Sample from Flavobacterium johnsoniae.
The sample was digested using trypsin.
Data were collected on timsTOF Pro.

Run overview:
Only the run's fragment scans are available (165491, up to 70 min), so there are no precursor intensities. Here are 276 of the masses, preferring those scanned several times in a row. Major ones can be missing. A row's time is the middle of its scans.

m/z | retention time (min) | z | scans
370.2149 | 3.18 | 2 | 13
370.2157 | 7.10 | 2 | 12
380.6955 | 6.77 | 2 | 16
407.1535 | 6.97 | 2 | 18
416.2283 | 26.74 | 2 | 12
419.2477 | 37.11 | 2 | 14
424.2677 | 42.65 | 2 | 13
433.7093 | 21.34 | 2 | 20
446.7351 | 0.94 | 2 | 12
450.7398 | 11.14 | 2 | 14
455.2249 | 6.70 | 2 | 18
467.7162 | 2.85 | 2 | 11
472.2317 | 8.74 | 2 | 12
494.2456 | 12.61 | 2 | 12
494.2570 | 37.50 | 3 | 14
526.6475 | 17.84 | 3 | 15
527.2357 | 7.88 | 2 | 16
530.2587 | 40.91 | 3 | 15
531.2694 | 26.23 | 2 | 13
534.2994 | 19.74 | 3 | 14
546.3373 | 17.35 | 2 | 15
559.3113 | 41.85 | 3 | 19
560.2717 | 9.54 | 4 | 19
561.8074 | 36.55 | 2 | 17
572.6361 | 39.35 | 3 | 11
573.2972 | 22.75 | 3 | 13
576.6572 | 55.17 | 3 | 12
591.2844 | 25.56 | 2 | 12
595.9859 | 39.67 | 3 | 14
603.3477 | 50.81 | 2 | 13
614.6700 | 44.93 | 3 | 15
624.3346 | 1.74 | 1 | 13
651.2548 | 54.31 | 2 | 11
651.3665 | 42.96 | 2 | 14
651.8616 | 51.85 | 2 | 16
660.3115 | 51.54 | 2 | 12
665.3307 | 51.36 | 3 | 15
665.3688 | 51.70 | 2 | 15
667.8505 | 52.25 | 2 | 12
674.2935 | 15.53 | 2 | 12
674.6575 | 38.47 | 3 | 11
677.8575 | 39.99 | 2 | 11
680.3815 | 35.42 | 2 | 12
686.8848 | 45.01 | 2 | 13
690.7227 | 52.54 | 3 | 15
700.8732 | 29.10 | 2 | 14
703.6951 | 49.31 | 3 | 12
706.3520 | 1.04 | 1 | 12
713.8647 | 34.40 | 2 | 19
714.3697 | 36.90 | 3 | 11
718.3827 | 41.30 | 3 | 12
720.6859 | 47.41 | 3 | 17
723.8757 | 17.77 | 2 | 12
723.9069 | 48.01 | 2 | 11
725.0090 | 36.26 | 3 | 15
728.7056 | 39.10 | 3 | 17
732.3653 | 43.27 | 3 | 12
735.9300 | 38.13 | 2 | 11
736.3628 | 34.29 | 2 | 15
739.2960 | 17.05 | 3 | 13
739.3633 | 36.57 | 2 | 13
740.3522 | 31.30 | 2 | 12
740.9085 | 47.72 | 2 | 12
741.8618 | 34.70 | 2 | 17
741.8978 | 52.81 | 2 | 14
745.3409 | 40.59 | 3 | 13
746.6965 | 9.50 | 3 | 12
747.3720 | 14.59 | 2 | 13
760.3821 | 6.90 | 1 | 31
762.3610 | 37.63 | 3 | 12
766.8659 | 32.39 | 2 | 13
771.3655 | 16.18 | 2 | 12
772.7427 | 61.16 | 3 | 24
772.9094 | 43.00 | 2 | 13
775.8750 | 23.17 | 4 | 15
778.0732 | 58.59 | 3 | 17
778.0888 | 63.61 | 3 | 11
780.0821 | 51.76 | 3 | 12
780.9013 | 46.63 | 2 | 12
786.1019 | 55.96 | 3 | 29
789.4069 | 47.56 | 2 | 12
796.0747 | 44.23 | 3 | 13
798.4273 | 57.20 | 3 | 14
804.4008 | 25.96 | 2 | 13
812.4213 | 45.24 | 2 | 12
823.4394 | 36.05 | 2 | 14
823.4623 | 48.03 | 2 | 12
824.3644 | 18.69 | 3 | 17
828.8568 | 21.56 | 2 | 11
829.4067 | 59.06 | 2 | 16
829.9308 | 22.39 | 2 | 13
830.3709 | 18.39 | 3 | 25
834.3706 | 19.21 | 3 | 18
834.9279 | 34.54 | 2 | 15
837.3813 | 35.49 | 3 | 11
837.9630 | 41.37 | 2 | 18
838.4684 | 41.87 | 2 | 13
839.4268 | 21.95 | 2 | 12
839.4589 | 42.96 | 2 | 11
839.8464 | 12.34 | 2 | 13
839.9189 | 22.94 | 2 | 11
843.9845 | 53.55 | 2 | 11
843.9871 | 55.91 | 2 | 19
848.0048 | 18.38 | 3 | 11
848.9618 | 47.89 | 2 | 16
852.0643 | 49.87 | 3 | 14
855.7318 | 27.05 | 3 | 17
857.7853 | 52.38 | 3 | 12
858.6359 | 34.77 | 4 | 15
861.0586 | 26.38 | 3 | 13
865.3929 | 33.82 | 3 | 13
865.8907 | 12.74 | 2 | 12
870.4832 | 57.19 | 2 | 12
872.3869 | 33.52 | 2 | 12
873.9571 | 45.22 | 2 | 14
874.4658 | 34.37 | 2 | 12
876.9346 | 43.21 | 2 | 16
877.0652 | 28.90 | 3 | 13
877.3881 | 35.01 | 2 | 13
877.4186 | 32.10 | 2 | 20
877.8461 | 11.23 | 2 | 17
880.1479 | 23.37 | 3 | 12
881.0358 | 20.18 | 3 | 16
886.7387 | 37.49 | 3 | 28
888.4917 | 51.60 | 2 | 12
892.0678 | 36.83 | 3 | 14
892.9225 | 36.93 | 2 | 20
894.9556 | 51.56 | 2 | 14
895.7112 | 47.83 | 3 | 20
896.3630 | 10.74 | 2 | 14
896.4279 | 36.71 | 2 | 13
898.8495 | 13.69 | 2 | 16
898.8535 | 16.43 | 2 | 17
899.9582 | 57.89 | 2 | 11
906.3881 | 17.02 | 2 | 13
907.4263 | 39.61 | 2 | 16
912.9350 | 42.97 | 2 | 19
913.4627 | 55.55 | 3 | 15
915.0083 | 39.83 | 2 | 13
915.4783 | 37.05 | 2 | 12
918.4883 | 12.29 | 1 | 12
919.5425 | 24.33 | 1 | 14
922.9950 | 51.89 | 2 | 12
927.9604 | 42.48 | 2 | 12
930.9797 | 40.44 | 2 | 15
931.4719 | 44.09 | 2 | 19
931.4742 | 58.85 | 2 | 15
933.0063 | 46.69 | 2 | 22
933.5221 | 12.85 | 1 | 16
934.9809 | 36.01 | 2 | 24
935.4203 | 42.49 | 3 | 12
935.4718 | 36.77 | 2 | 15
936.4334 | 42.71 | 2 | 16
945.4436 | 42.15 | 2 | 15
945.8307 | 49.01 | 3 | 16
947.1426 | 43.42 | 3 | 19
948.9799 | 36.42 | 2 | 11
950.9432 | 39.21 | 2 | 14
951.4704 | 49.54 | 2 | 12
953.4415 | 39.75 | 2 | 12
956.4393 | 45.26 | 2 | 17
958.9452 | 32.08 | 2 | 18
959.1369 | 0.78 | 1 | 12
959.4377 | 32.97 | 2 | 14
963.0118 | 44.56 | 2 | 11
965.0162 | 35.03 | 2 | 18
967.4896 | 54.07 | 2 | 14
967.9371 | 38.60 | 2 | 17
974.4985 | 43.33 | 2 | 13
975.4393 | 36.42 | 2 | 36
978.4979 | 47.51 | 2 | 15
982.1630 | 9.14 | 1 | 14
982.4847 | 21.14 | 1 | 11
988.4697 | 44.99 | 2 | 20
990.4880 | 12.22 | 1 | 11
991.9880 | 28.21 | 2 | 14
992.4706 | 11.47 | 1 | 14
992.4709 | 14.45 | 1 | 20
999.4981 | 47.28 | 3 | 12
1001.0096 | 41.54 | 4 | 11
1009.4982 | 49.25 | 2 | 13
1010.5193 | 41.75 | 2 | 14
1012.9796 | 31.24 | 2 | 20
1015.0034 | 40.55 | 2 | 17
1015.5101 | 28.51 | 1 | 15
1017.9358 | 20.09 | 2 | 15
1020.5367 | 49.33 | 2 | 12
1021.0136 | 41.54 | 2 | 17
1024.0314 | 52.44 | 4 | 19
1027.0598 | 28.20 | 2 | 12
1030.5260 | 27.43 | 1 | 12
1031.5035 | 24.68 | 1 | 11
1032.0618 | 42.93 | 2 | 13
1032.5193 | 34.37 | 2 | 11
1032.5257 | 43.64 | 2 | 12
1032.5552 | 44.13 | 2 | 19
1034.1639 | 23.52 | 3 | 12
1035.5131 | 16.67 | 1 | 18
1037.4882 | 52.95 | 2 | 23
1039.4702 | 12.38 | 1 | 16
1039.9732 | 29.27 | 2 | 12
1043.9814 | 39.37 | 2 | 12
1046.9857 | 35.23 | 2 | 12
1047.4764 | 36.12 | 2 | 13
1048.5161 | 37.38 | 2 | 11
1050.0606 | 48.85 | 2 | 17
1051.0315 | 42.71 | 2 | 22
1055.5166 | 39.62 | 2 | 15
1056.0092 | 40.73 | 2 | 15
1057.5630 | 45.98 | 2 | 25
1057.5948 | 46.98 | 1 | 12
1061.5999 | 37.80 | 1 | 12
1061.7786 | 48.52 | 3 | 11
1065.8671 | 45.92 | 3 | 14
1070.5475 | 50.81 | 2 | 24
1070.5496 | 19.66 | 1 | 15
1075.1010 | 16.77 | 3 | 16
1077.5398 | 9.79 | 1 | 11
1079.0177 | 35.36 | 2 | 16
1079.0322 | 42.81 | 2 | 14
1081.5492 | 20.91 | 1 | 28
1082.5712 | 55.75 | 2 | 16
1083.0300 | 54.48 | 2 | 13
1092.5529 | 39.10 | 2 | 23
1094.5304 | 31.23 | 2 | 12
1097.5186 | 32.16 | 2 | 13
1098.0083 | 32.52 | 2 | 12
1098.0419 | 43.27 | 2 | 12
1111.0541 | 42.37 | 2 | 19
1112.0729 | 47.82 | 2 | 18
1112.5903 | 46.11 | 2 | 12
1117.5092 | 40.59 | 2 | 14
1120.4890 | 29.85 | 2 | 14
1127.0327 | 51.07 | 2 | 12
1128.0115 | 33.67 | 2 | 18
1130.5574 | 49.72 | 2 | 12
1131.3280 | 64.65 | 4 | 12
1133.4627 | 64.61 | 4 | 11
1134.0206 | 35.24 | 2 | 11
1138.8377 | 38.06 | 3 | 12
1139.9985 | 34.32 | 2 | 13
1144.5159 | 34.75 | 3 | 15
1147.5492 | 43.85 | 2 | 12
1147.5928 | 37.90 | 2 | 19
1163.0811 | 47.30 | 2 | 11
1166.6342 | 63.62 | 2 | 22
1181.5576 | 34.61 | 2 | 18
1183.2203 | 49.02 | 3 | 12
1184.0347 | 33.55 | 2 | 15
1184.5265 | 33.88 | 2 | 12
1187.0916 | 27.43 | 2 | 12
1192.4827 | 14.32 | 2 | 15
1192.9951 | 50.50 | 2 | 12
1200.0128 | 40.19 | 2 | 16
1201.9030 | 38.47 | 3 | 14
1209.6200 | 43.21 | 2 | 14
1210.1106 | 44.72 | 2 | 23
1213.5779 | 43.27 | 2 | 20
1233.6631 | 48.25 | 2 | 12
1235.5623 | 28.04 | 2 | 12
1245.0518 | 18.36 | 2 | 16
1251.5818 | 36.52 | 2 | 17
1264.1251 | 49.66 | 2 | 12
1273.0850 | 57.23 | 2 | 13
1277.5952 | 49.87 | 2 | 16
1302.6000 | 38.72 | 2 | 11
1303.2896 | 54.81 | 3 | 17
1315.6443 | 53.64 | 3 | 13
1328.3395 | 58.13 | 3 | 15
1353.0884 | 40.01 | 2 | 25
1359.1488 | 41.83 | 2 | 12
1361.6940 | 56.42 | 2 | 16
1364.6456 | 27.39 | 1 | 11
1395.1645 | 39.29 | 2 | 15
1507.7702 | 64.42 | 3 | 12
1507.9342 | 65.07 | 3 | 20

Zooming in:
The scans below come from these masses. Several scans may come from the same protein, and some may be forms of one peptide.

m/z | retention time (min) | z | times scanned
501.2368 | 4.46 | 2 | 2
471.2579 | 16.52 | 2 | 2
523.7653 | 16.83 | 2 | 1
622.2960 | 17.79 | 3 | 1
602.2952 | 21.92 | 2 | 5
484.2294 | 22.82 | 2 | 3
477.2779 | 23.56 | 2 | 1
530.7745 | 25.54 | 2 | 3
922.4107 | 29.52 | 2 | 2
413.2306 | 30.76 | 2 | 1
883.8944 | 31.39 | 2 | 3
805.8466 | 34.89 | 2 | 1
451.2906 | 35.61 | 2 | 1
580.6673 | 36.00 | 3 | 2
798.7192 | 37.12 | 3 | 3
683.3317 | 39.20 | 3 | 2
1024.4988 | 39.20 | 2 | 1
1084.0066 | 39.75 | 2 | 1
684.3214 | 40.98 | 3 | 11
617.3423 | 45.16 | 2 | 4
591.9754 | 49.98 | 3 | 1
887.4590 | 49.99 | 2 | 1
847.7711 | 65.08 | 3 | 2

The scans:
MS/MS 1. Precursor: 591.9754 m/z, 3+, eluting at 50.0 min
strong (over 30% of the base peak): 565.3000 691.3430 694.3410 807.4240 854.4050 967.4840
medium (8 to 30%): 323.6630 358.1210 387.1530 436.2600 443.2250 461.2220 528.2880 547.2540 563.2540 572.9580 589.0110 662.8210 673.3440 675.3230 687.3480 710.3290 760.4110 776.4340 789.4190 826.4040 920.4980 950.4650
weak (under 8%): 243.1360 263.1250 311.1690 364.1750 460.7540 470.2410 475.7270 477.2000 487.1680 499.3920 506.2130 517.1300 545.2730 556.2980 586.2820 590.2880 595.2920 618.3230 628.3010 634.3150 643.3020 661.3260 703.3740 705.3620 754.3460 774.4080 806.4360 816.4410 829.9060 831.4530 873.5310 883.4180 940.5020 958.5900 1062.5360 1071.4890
Peak identities:
243.1360: internal LE
436.2600: y4
460.7540: y8(2+)
475.7270: b8-NH3(2+)
477.2000: internal EEAF
565.3000: y5
661.3260: b11-NH3(2+)
673.3440: y11(2+)
691.3430: b6
694.3410: y6
705.3620: b12(2+)
789.4190: y7-H2O
807.4240: y7
826.4040: a7
854.4050: b7
920.4980: y8
950.4650: b8-NH3
967.4840: b8
Likeliest peptide: GKQDYVYLLEEAFAK, probability 99%

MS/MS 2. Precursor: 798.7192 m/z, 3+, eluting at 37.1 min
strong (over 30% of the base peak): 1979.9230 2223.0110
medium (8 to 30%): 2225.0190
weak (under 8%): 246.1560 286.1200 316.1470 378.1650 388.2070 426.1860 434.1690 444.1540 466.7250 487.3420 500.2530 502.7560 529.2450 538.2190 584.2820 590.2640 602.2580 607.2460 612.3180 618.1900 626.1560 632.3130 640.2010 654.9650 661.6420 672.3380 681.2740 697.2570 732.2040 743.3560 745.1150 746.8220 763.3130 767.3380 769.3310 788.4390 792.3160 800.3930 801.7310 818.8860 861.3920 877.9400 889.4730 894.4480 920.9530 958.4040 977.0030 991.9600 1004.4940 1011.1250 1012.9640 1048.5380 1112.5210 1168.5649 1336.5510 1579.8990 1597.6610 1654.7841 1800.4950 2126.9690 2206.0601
Peak identities:
246.1560: y2
378.1650: internal VYD
487.3420: y4
502.7560: y9(2+)
584.2820: y10(2+)
788.4390: y7
818.8860: y14-H2O(2+)
889.4730: y8
1004.4940: y9
1112.5210: y19(2+)
1654.7841: y14
1979.9230: y17
2126.9690: y18
2206.0601: y19-H2O
Likeliest peptide: AVPFPNNEQMVYDTGEDLKAR, probability 99%

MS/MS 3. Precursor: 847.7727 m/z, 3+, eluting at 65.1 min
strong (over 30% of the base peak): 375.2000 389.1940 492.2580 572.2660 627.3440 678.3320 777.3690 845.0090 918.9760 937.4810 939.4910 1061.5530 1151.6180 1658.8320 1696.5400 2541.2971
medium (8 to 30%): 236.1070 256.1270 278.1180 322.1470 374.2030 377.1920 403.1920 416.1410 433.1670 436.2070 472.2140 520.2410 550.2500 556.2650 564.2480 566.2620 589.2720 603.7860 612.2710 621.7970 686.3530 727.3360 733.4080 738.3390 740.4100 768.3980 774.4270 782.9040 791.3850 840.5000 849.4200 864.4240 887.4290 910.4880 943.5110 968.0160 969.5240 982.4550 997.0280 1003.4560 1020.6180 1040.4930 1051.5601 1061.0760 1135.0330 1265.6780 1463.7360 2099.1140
Peak identities:
256.1270: b3-H2O
403.1920: b4-H2O
550.2500: b5
589.2720: b6-H2O
627.3440: y5
774.4270: y6
777.3690: b8
937.4810: y7
968.0160: y18(2+)
1151.6180: y9
2541.2971: parent
Likeliest peptide: VSSFEGVAAETAGALTLYFTEHLK, probability 90%

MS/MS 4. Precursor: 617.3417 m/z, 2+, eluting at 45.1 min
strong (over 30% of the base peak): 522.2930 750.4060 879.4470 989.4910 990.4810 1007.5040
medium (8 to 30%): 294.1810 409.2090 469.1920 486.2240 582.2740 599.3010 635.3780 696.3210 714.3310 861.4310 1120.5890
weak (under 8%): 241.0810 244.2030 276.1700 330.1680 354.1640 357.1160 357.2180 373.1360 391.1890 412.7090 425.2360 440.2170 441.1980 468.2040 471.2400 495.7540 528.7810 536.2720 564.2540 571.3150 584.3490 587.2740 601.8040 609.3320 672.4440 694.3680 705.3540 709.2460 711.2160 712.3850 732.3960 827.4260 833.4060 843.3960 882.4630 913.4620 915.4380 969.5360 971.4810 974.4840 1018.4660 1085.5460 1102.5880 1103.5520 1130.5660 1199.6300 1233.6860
Peak identities:
276.1700: y2-H2O
294.1810: y2
373.1360: internal QED
409.2090: y3
522.2930: y4
582.2740: b5-NH3
599.3010: b5
635.3780: y5
712.3850: b6
732.3960: y6-H2O
750.4060: y6
861.4310: y7-H2O
879.4470: y7
989.4910: y8-H2O
990.4810: y8-NH3
1007.5040: y8
1102.5880: y9-H2O
1103.5520: y9-NH3
1120.5890: y9
Likeliest peptide: LLQEDLLDFK, probability 99%

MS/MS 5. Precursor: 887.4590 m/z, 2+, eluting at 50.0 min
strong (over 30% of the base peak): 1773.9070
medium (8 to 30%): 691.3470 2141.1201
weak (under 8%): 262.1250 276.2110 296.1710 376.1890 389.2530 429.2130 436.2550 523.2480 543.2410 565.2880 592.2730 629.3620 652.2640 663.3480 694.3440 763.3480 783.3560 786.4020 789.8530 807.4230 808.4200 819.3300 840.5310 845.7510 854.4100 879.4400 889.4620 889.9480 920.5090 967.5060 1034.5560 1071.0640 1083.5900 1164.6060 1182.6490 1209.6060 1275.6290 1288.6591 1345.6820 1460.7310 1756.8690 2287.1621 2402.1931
The same neutral mass as scan 1, at another charge and at about the same time. Shared peaks include scan 1's b6, b7, b8, y4, y5, y6, y7 and y8.
Peak identities:
296.1710: b3-H2O
429.2130: b4
436.2550: y4
565.2880: y5
592.2730: b5
663.3480: a6
691.3470: b6
694.3440: y6
807.4230: y7
854.4100: b7
920.5090: y8
967.5060: b8
1083.5900: y9
1182.6490: y10
1209.6060: b10
1345.6820: y11
1460.7310: y12
1773.9070: parent
Likeliest peptide: GKQDYVYLLEEAFAK, probability 99%
Probably co-isolated: LFDFPYYQQETYNLPVALANKK, 3+, precursor 888.12. Ions: b3 376.1890, y3 389.2530, y8 840.5310, y20 2402.1931

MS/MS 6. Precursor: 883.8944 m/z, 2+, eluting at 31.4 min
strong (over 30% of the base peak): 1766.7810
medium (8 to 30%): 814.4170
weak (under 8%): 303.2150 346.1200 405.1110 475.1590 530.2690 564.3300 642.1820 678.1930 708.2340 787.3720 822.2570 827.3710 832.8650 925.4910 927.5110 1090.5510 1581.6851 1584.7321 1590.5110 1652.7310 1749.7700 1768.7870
Peak identities:
303.2150: y2
346.1200: b3
475.1590: b4
564.3300: y4
814.4170: y6
822.2570: b7-H2O
927.5110: y7
1090.5510: y8
1581.6851: y12
1652.7310: y13
1766.7810: parent
Likeliest peptide: NAC[Carbamidomethyl]EDSYISYFNKR, probability 99%

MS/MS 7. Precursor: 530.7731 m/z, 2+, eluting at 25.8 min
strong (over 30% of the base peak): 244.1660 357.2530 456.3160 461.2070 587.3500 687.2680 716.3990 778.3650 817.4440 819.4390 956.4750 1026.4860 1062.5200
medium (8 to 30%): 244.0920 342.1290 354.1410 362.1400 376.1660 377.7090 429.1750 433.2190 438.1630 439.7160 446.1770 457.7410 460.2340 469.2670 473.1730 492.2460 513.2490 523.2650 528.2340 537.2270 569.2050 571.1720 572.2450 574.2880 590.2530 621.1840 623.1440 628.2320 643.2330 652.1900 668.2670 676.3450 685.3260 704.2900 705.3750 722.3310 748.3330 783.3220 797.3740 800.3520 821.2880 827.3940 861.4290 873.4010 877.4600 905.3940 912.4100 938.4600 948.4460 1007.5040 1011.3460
Peak identities:
244.0920: b2
244.1660: y2
357.2530: y3
362.1400: internal TEM
456.3160: y4
461.2070: internal TEMV
587.3500: y5
687.2680: b6-NH3
704.2900: b6
716.3990: y6
800.3520: b7-NH3
817.4440: y7
Likeliest peptide: NETEMVIPK, probability 99%

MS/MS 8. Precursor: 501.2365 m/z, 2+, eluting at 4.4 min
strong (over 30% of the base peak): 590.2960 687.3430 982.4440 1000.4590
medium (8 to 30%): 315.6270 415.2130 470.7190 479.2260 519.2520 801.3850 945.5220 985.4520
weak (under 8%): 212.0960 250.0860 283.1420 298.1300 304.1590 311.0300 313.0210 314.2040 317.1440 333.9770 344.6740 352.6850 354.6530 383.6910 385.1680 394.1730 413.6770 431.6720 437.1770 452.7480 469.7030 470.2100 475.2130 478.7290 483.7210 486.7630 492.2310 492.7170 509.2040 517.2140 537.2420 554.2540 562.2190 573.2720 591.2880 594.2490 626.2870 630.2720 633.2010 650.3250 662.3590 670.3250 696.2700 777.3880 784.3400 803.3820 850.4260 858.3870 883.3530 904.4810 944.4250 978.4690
Peak identities:
283.1420: internal ANP
304.1590: y2
394.1730: b4-H2O
492.2310: parent-H2O(2+)
519.2520: y4
687.3430: y6
801.3850: y7
Likeliest peptide: EANPANTER, probability 99%

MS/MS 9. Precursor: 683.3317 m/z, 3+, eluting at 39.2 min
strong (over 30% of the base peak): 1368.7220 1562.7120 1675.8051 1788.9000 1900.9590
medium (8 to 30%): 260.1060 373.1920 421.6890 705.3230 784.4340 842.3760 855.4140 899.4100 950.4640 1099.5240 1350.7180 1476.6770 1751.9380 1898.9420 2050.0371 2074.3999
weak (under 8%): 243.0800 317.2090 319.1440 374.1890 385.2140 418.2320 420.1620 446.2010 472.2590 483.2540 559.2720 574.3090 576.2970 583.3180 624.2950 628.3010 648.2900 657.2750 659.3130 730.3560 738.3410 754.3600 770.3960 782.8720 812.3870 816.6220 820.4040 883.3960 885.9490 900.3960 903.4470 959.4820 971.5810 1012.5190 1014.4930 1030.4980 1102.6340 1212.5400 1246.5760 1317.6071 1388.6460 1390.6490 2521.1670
Peak identities:
243.0800: b2-NH3
260.1060: b2
373.1920: b3
421.6890: y8(2+)
559.2720: y17(3+)
648.2900: y6
659.3130: y13(2+)
705.3230: y7
738.3410: y15(2+)
842.3760: y8
885.9490: y18-H2O(2+)
899.4100: y9
950.4640: y19-NH3(2+)
1099.5240: y11
1246.5760: y12
1317.6071: y13
1388.6460: y14
1562.7120: y16
1675.8051: y17
1788.9000: y18
1898.9420: y19-H2O
Likeliest peptide: MQLLSSAAFSLGHGGNDSQK, probability 99%

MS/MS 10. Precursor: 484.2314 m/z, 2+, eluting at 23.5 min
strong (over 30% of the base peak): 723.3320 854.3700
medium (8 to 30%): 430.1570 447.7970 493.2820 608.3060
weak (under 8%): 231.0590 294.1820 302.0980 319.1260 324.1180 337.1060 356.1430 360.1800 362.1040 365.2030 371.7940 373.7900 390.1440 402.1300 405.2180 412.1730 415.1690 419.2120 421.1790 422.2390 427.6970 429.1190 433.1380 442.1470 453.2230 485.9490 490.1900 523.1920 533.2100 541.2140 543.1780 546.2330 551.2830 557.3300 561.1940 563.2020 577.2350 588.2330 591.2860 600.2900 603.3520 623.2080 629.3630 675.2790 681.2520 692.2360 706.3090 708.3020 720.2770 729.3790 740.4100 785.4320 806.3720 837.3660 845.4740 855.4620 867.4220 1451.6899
Peak identities:
294.1820: y2
302.0980: internal DDA
362.1040: internal MDD
405.2180: y3-NH3
422.2390: y3
427.6970: y7(2+)
430.1570: internal DDAQ
433.1380: internal MDDA
493.2820: y4
546.2330: b5
591.2860: y5-NH3
608.3060: y5
706.3090: y6-NH3
723.3320: y6
854.3700: y7
Likeliest peptide: LMDDAQFK, probability 99%

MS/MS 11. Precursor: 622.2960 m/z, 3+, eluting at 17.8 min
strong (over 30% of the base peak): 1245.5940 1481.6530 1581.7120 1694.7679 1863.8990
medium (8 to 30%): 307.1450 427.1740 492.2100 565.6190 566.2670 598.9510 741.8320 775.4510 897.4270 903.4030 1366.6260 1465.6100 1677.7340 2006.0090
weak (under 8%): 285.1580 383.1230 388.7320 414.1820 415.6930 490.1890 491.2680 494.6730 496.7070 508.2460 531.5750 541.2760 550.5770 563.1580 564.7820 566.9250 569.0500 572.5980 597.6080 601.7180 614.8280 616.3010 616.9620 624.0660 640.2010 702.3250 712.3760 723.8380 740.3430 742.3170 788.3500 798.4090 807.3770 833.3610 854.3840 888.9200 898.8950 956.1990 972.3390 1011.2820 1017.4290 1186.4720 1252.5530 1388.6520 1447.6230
Peak identities: none made
Likeliest peptide: no reliable match

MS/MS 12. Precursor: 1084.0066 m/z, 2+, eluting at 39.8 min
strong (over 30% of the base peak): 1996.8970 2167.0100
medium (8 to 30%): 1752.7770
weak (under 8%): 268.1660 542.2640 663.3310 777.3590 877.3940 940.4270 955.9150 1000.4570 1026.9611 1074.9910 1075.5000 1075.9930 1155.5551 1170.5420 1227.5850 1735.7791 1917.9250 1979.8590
Peak identities:
268.1660: b3
777.3590: y7
940.4270: y8
1074.9910: parent-H2O(2+)
1075.5000: parent-NH3(2+)
1075.9930: parent-NH3(2+)+i
1170.5420: y10
1227.5850: b11
1752.7770: y15
1979.8590: y17-NH3
1996.8970: y17
2167.0100: parent
Likeliest peptide: AVPFPNNEQMVYDTGEDLK, probability 90%

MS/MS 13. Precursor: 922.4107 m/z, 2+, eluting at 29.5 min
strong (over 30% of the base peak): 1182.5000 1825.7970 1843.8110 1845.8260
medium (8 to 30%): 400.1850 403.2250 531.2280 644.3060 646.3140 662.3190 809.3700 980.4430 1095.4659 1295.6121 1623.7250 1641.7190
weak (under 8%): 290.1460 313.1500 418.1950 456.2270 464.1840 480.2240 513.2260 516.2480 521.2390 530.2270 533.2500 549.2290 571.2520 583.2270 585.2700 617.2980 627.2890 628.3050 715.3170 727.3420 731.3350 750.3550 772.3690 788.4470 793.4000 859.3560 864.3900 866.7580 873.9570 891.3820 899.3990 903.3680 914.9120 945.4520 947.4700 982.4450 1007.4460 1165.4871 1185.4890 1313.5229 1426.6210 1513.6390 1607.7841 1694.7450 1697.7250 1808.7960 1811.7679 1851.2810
Peak identities:
290.1460: y2
313.1500: b3-H2O
400.1850: b4-H2O
403.2250: y3
418.1950: b4
521.2390: a5
531.2280: b5-H2O
549.2290: b5
628.3050: y6-H2O
644.3060: b6-H2O
646.3140: y6
662.3190: b6
731.3350: b7-H2O
809.3700: y7
864.3900: b8
980.4430: y9
1095.4659: y10
1165.4871: y11-NH3
1182.5000: y11
1295.6121: y12
1313.5229: b12
1426.6210: y13
1513.6390: y14
1623.7250: y15-H2O
1641.7190: y15
1843.8110: parent
Likeliest peptide: TTQSMLSDGNYDGAIDR, probability 99%

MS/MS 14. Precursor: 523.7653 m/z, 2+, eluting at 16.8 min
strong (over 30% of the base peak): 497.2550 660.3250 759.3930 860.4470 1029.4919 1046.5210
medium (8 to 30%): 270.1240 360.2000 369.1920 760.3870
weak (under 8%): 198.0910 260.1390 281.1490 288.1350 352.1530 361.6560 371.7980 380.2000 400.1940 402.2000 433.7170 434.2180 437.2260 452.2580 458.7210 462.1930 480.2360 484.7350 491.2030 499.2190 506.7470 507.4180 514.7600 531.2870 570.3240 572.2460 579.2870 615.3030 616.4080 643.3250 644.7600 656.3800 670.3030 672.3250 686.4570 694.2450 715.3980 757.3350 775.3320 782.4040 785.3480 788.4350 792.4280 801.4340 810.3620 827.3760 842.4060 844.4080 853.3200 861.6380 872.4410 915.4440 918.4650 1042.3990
Peak identities:
260.1390: a2
270.1240: b2-H2O
288.1350: b2
360.2000: y3
369.1920: b3-H2O
380.2000: y6(2+)
480.2360: y4-NH3
497.2550: y4
514.7600: parent-H2O(2+)
660.3250: y5
759.3930: y6
860.4470: y7
1046.5210: parent
Likeliest peptide: WTVYHNAR, probability 99%

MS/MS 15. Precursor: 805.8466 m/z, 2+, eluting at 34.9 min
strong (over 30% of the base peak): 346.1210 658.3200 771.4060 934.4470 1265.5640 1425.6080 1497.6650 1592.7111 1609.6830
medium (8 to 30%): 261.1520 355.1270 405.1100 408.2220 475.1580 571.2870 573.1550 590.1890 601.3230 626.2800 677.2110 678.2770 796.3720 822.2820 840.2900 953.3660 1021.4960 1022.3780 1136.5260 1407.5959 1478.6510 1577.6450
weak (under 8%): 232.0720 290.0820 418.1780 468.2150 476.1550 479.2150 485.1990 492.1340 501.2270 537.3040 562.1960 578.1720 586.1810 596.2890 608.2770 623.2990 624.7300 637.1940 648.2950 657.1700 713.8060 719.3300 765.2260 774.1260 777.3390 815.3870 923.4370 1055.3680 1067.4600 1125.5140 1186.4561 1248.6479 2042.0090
Against scan 6, the neutral mass is about 156.10 Da lighter. The peaks in common include that scan's b3 and b4. Shifted by that mass: that scan's y6 to 658.3200 (y5 here), y7 to 771.4060 (y6 here), y12 to 1425.6080 (y11 here).
Peak identities:
261.1520: y2
290.0820: internal C[Carbamidomethyl]E
346.1210: b3
405.1100: internal C[Carbamidomethyl]ED
408.2220: y3
475.1580: b4
479.2150: internal DSYI
562.1960: a5
571.2870: y4
573.1550: b5-NH3
590.1890: b5
658.3200: y5
677.2110: b6
771.4060: y6
822.2820: b7-H2O
840.2900: b7
953.3660: b8
1021.4960: y8
1022.3780: b9-H2O
1136.5260: y9
1186.4561: b10-NH3
1265.5640: y10
1407.5959: y11-H2O
1425.6080: y11
1478.6510: y12-H2O
Likeliest peptide: NAC[Carbamidomethyl]EDSYISYFNK, probability 99%

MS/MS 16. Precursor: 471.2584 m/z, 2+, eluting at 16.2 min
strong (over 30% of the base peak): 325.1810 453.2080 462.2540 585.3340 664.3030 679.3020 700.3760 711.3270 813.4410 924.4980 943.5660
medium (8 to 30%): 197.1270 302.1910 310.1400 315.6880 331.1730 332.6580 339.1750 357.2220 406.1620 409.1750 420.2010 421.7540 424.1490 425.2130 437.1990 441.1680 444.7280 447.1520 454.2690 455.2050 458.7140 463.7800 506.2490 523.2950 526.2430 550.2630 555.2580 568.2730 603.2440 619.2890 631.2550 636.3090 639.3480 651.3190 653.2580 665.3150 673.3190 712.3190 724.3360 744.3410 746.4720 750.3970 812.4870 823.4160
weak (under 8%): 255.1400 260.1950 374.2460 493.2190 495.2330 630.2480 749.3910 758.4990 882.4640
Peak identities:
260.1950: y2
374.2460: y3
453.2080: b4-H2O
454.2690: y4-NH3
462.2540: parent-H2O(2+)
550.2630: b5-H2O
568.2730: b5
585.3340: y5
664.3030: b6-H2O
700.3760: y6
813.4410: y7
Likeliest peptide: QLDNPNIK, probability 95%

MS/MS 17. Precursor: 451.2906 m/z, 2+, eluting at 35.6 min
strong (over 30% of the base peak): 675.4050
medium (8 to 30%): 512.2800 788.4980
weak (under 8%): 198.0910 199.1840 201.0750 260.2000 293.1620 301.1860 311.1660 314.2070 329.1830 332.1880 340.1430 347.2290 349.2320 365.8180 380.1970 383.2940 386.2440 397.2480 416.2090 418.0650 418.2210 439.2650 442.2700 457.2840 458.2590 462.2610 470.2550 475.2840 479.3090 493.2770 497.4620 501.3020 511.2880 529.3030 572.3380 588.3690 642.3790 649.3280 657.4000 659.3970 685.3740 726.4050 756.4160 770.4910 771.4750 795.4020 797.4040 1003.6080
Peak identities:
199.1840: a2
260.2000: y2
314.2070: b3
329.1830: internal SLQ
347.2290: y3
457.2840: y4-H2O
458.2590: y4-NH3
475.2840: y4
588.3690: y5
642.3790: b6
657.4000: y6-H2O
675.4050: y6
770.4910: y7-H2O
771.4750: y7-NH3
788.4980: y7
Likeliest peptide: LISLQSLK, probability 99%

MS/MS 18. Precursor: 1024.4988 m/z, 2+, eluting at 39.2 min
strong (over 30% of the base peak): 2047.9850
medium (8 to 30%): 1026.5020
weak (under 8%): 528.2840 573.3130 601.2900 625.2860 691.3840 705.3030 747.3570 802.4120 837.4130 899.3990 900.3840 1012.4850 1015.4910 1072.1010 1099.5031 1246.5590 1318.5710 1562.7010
The same neutral mass as scan 9, at another charge and at about the same time. Recurring here: scan 9's y9, y11, y12 and y16.
Peak identities:
573.3130: b5
705.3030: y7
802.4120: b8
899.3990: y9
1012.4850: y10
1015.4910: parent-H2O(2+)
1099.5031: y11
1246.5590: y12
1562.7010: y16
2047.9850: parent
Likeliest peptide: MQLLSSAAFSLGHGGNDSQK, probability 90%

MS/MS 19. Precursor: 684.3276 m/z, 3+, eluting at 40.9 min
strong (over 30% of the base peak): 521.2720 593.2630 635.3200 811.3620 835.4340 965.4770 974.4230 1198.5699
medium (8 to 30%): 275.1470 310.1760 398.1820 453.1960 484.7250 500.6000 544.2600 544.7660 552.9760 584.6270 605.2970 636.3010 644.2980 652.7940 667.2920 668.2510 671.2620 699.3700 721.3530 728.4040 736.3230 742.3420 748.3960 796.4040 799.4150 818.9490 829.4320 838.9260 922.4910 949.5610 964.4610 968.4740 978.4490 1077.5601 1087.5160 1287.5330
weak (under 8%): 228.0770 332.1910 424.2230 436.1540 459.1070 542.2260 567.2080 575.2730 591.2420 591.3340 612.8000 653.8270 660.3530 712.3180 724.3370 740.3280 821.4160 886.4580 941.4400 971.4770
Peak identities:
310.1760: y2
424.2230: y3
521.2720: y4
544.2600: b9(2+)
593.2630: b5
635.3200: y5
721.3530: y12-NH3(2+)
740.3280: b6
748.3960: y6
811.3620: b7
835.4340: y7
964.4610: y8
974.4230: b8
1077.5601: y9
1087.5160: b9
Likeliest peptide: KAYDDFAYLESINPNYK, probability 99%

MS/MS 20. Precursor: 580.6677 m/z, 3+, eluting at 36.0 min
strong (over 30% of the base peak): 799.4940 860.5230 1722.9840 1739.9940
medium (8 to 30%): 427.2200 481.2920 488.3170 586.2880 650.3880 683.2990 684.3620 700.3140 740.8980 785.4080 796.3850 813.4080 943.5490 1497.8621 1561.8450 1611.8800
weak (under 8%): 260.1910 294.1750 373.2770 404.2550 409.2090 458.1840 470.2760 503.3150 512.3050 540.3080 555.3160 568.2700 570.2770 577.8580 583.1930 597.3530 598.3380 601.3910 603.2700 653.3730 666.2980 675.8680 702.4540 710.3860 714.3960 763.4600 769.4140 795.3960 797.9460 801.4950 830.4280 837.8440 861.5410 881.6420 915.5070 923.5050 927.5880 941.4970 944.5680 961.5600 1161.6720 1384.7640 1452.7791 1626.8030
Peak identities:
373.2770: y3
427.2200: internal PTID
458.1840: internal NIDD
488.3170: y4
568.2700: b5-H2O
577.8580: y10(2+)
586.2880: b5
601.3910: y5
683.2990: b6-NH3
684.3620: b12(2+)
700.3140: b6
740.8980: b13(2+)
785.4080: a7
795.3960: b7-H2O
796.3850: b7-NH3
797.9460: y14-NH3(2+)
799.4940: y7
813.4080: b7
923.5050: b8-H2O
927.5880: y8
941.4970: b8
1384.7640: y12
1497.8621: y13
1611.8800: y14
1739.9940: parent
Likeliest peptide: KNIDDNLKPTIDLLK, probability 99%

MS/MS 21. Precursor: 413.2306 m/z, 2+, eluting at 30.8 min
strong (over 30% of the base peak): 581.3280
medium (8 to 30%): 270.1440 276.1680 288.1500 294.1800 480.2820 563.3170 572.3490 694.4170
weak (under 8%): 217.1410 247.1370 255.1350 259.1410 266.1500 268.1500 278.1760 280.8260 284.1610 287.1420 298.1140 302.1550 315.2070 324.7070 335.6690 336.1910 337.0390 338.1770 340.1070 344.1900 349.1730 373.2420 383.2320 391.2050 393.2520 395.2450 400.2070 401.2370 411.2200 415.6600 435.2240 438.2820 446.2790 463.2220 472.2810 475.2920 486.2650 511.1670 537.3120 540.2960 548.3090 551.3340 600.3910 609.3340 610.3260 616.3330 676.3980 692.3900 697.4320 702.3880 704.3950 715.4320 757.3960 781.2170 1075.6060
Peak identities:
217.1410: a2
294.1800: y2
393.2520: y3
401.2370: internal ITSV
435.2240: internal TSVF
480.2820: y4
563.3170: y5-H2O
581.3280: y5
676.3980: y6-H2O
694.4170: y6
Likeliest peptide: MITSVFK, probability 99%

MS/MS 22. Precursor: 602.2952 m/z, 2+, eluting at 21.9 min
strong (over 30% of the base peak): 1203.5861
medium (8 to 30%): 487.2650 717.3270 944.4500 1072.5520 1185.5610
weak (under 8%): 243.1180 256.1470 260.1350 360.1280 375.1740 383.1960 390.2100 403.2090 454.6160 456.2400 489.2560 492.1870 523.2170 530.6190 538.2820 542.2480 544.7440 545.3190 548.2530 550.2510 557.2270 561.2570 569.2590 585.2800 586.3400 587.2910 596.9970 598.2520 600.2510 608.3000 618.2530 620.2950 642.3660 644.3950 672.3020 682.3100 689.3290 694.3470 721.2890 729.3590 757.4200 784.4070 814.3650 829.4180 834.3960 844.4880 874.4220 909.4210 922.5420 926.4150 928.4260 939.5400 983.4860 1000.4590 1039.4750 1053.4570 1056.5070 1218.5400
Peak identities:
243.1180: b2-NH3
375.1740: b3
390.2100: y3
487.2650: y4
586.3400: y5
600.2510: b5-H2O
618.2530: b5
689.3290: a6
717.3270: b6
814.3650: b7
829.4180: y7
944.4500: y8
1000.4590: b8
1039.4750: b9-H2O
1072.5520: y9
1203.5861: parent
Likeliest peptide: MKDNEVPWGK, probability 99%

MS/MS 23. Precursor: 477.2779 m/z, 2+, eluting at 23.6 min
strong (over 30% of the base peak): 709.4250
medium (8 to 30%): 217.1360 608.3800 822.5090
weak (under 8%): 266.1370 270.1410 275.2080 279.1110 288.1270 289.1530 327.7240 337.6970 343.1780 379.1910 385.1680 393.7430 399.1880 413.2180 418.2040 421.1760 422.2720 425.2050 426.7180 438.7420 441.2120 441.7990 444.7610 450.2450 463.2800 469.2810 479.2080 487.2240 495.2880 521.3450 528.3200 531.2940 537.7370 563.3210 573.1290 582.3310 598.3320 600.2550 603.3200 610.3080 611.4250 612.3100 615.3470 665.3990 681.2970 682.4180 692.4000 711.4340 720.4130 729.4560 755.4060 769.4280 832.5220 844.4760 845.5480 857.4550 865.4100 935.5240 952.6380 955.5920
Against scan 21, the neutral mass is about 128.09 Da heavier. Moved by the same mass: scan 21's y2 to 422.2720 (y3 here), y3 to 521.3450 (y4 here), y4 to 608.3800 (y5 here), y5 to 709.4250 (y6 here), y6 to 822.5090 (y7 here).
Peak identities:
217.1360: a2
275.2080: y2
422.2720: y3
521.3450: y4
608.3800: y5
692.4000: y6-NH3
709.4250: y6
822.5090: y7
Likeliest peptide: MITSVFKK, probability 99%

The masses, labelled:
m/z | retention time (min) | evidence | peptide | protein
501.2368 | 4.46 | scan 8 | EANPANTER | Lipoprotein (A0A1M5PZC4)
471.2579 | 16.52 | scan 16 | QLDNPNIK | Muramoyltetrapeptide carboxypeptidase (A0A1M5H888)
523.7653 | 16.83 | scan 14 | WTVYHNAR | Lipoprotein (A0A1M5PZC4)
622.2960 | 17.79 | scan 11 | not assigned | -
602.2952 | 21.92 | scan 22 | MKDNEVPWGK | Muramoyltetrapeptide carboxypeptidase (A0A1M5H888)
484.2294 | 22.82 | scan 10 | LMDDAQFK | Lipoprotein (A0A1M5PZC4)
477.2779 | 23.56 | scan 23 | MITSVFKK | Uncharacterized protein (A0A1M5HKT0)
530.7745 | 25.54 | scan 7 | NETEMVIPK | Lipoprotein (A0A1M5PZC4)
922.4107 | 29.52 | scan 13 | TTQSMLSDGNYDGAIDR | Lipoprotein (A0A1M5PZC4)
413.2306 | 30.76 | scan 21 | MITSVFK | Uncharacterized protein (A0A1M5HKT0)
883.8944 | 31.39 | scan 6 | NAC[Carbamidomethyl]EDSYISYFNKR | Lipoprotein (A0A1M5PZC4)
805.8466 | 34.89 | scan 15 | NAC[Carbamidomethyl]EDSYISYFNK | Lipoprotein (A0A1M5PZC4)
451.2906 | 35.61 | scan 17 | LISLQSLK | Uncharacterized protein (A0A1M5HKT0)
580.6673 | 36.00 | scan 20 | KNIDDNLKPTIDLLK | Muramoyltetrapeptide carboxypeptidase (A0A1M5H888)
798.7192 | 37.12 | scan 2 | AVPFPNNEQMVYDTGEDLKAR | Lipoprotein (A0A1M5PZC4)
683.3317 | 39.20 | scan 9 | MQLLSSAAFSLGHGGNDSQK | Phosphate transporter (A0A1J7BSC0)
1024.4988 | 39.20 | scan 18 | MQLLSSAAFSLGHGGNDSQK | Phosphate transporter (A0A1J7BSC0)
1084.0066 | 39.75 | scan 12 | AVPFPNNEQMVYDTGEDLK | Lipoprotein (A0A1M5PZC4)
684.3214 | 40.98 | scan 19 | KAYDDFAYLESINPNYK | Lipoprotein (A0A1M5PZC4)
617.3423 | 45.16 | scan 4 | LLQEDLLDFK | Lipoprotein (A0A1M5PZC4)
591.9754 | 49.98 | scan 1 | GKQDYVYLLEEAFAK | Lipoprotein (A0A1M5PZC4)
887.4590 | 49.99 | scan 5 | GKQDYVYLLEEAFAK | Lipoprotein (A0A1M5PZC4)
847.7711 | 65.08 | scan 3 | VSSFEGVAAETAGALTLYFTEHLK | Phosphate transporter (A0A1J7BSC0)

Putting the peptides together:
- Scans 1, 2, 4, 5, 6, 7, 8, 10, 12, 13, 14, 15 and 19: 12 peptides of Lipoprotein (SAMN05444388_106112, A0A1M5PZC4). These scans cover residues 22-38, 51-65, 80-88, 158-174, 179-186, 197-215, 223-230 and 349-383 of its 395 residues.
- Scans 3, 9 and 18: 2 peptides of Phosphate transporter (BKM63_13845, A0A1J7BSC0). These scans cover residues 271-290 and 364-387 of its 446 residues.
- Scans 16, 20 and 22: 3 peptides of Muramoyltetrapeptide carboxypeptidase (SAMN05444388_101733, A0A1M5H888). These scans cover residues 56-70, 103-110 and 272-281 of its 334 residues.
- Scans 17, 21 and 23: 3 peptides of Uncharacterized protein (SAMN05444388_101903, A0A1M5HKT0). These scans cover residues 1-8 and 109-116 of its 309 residues.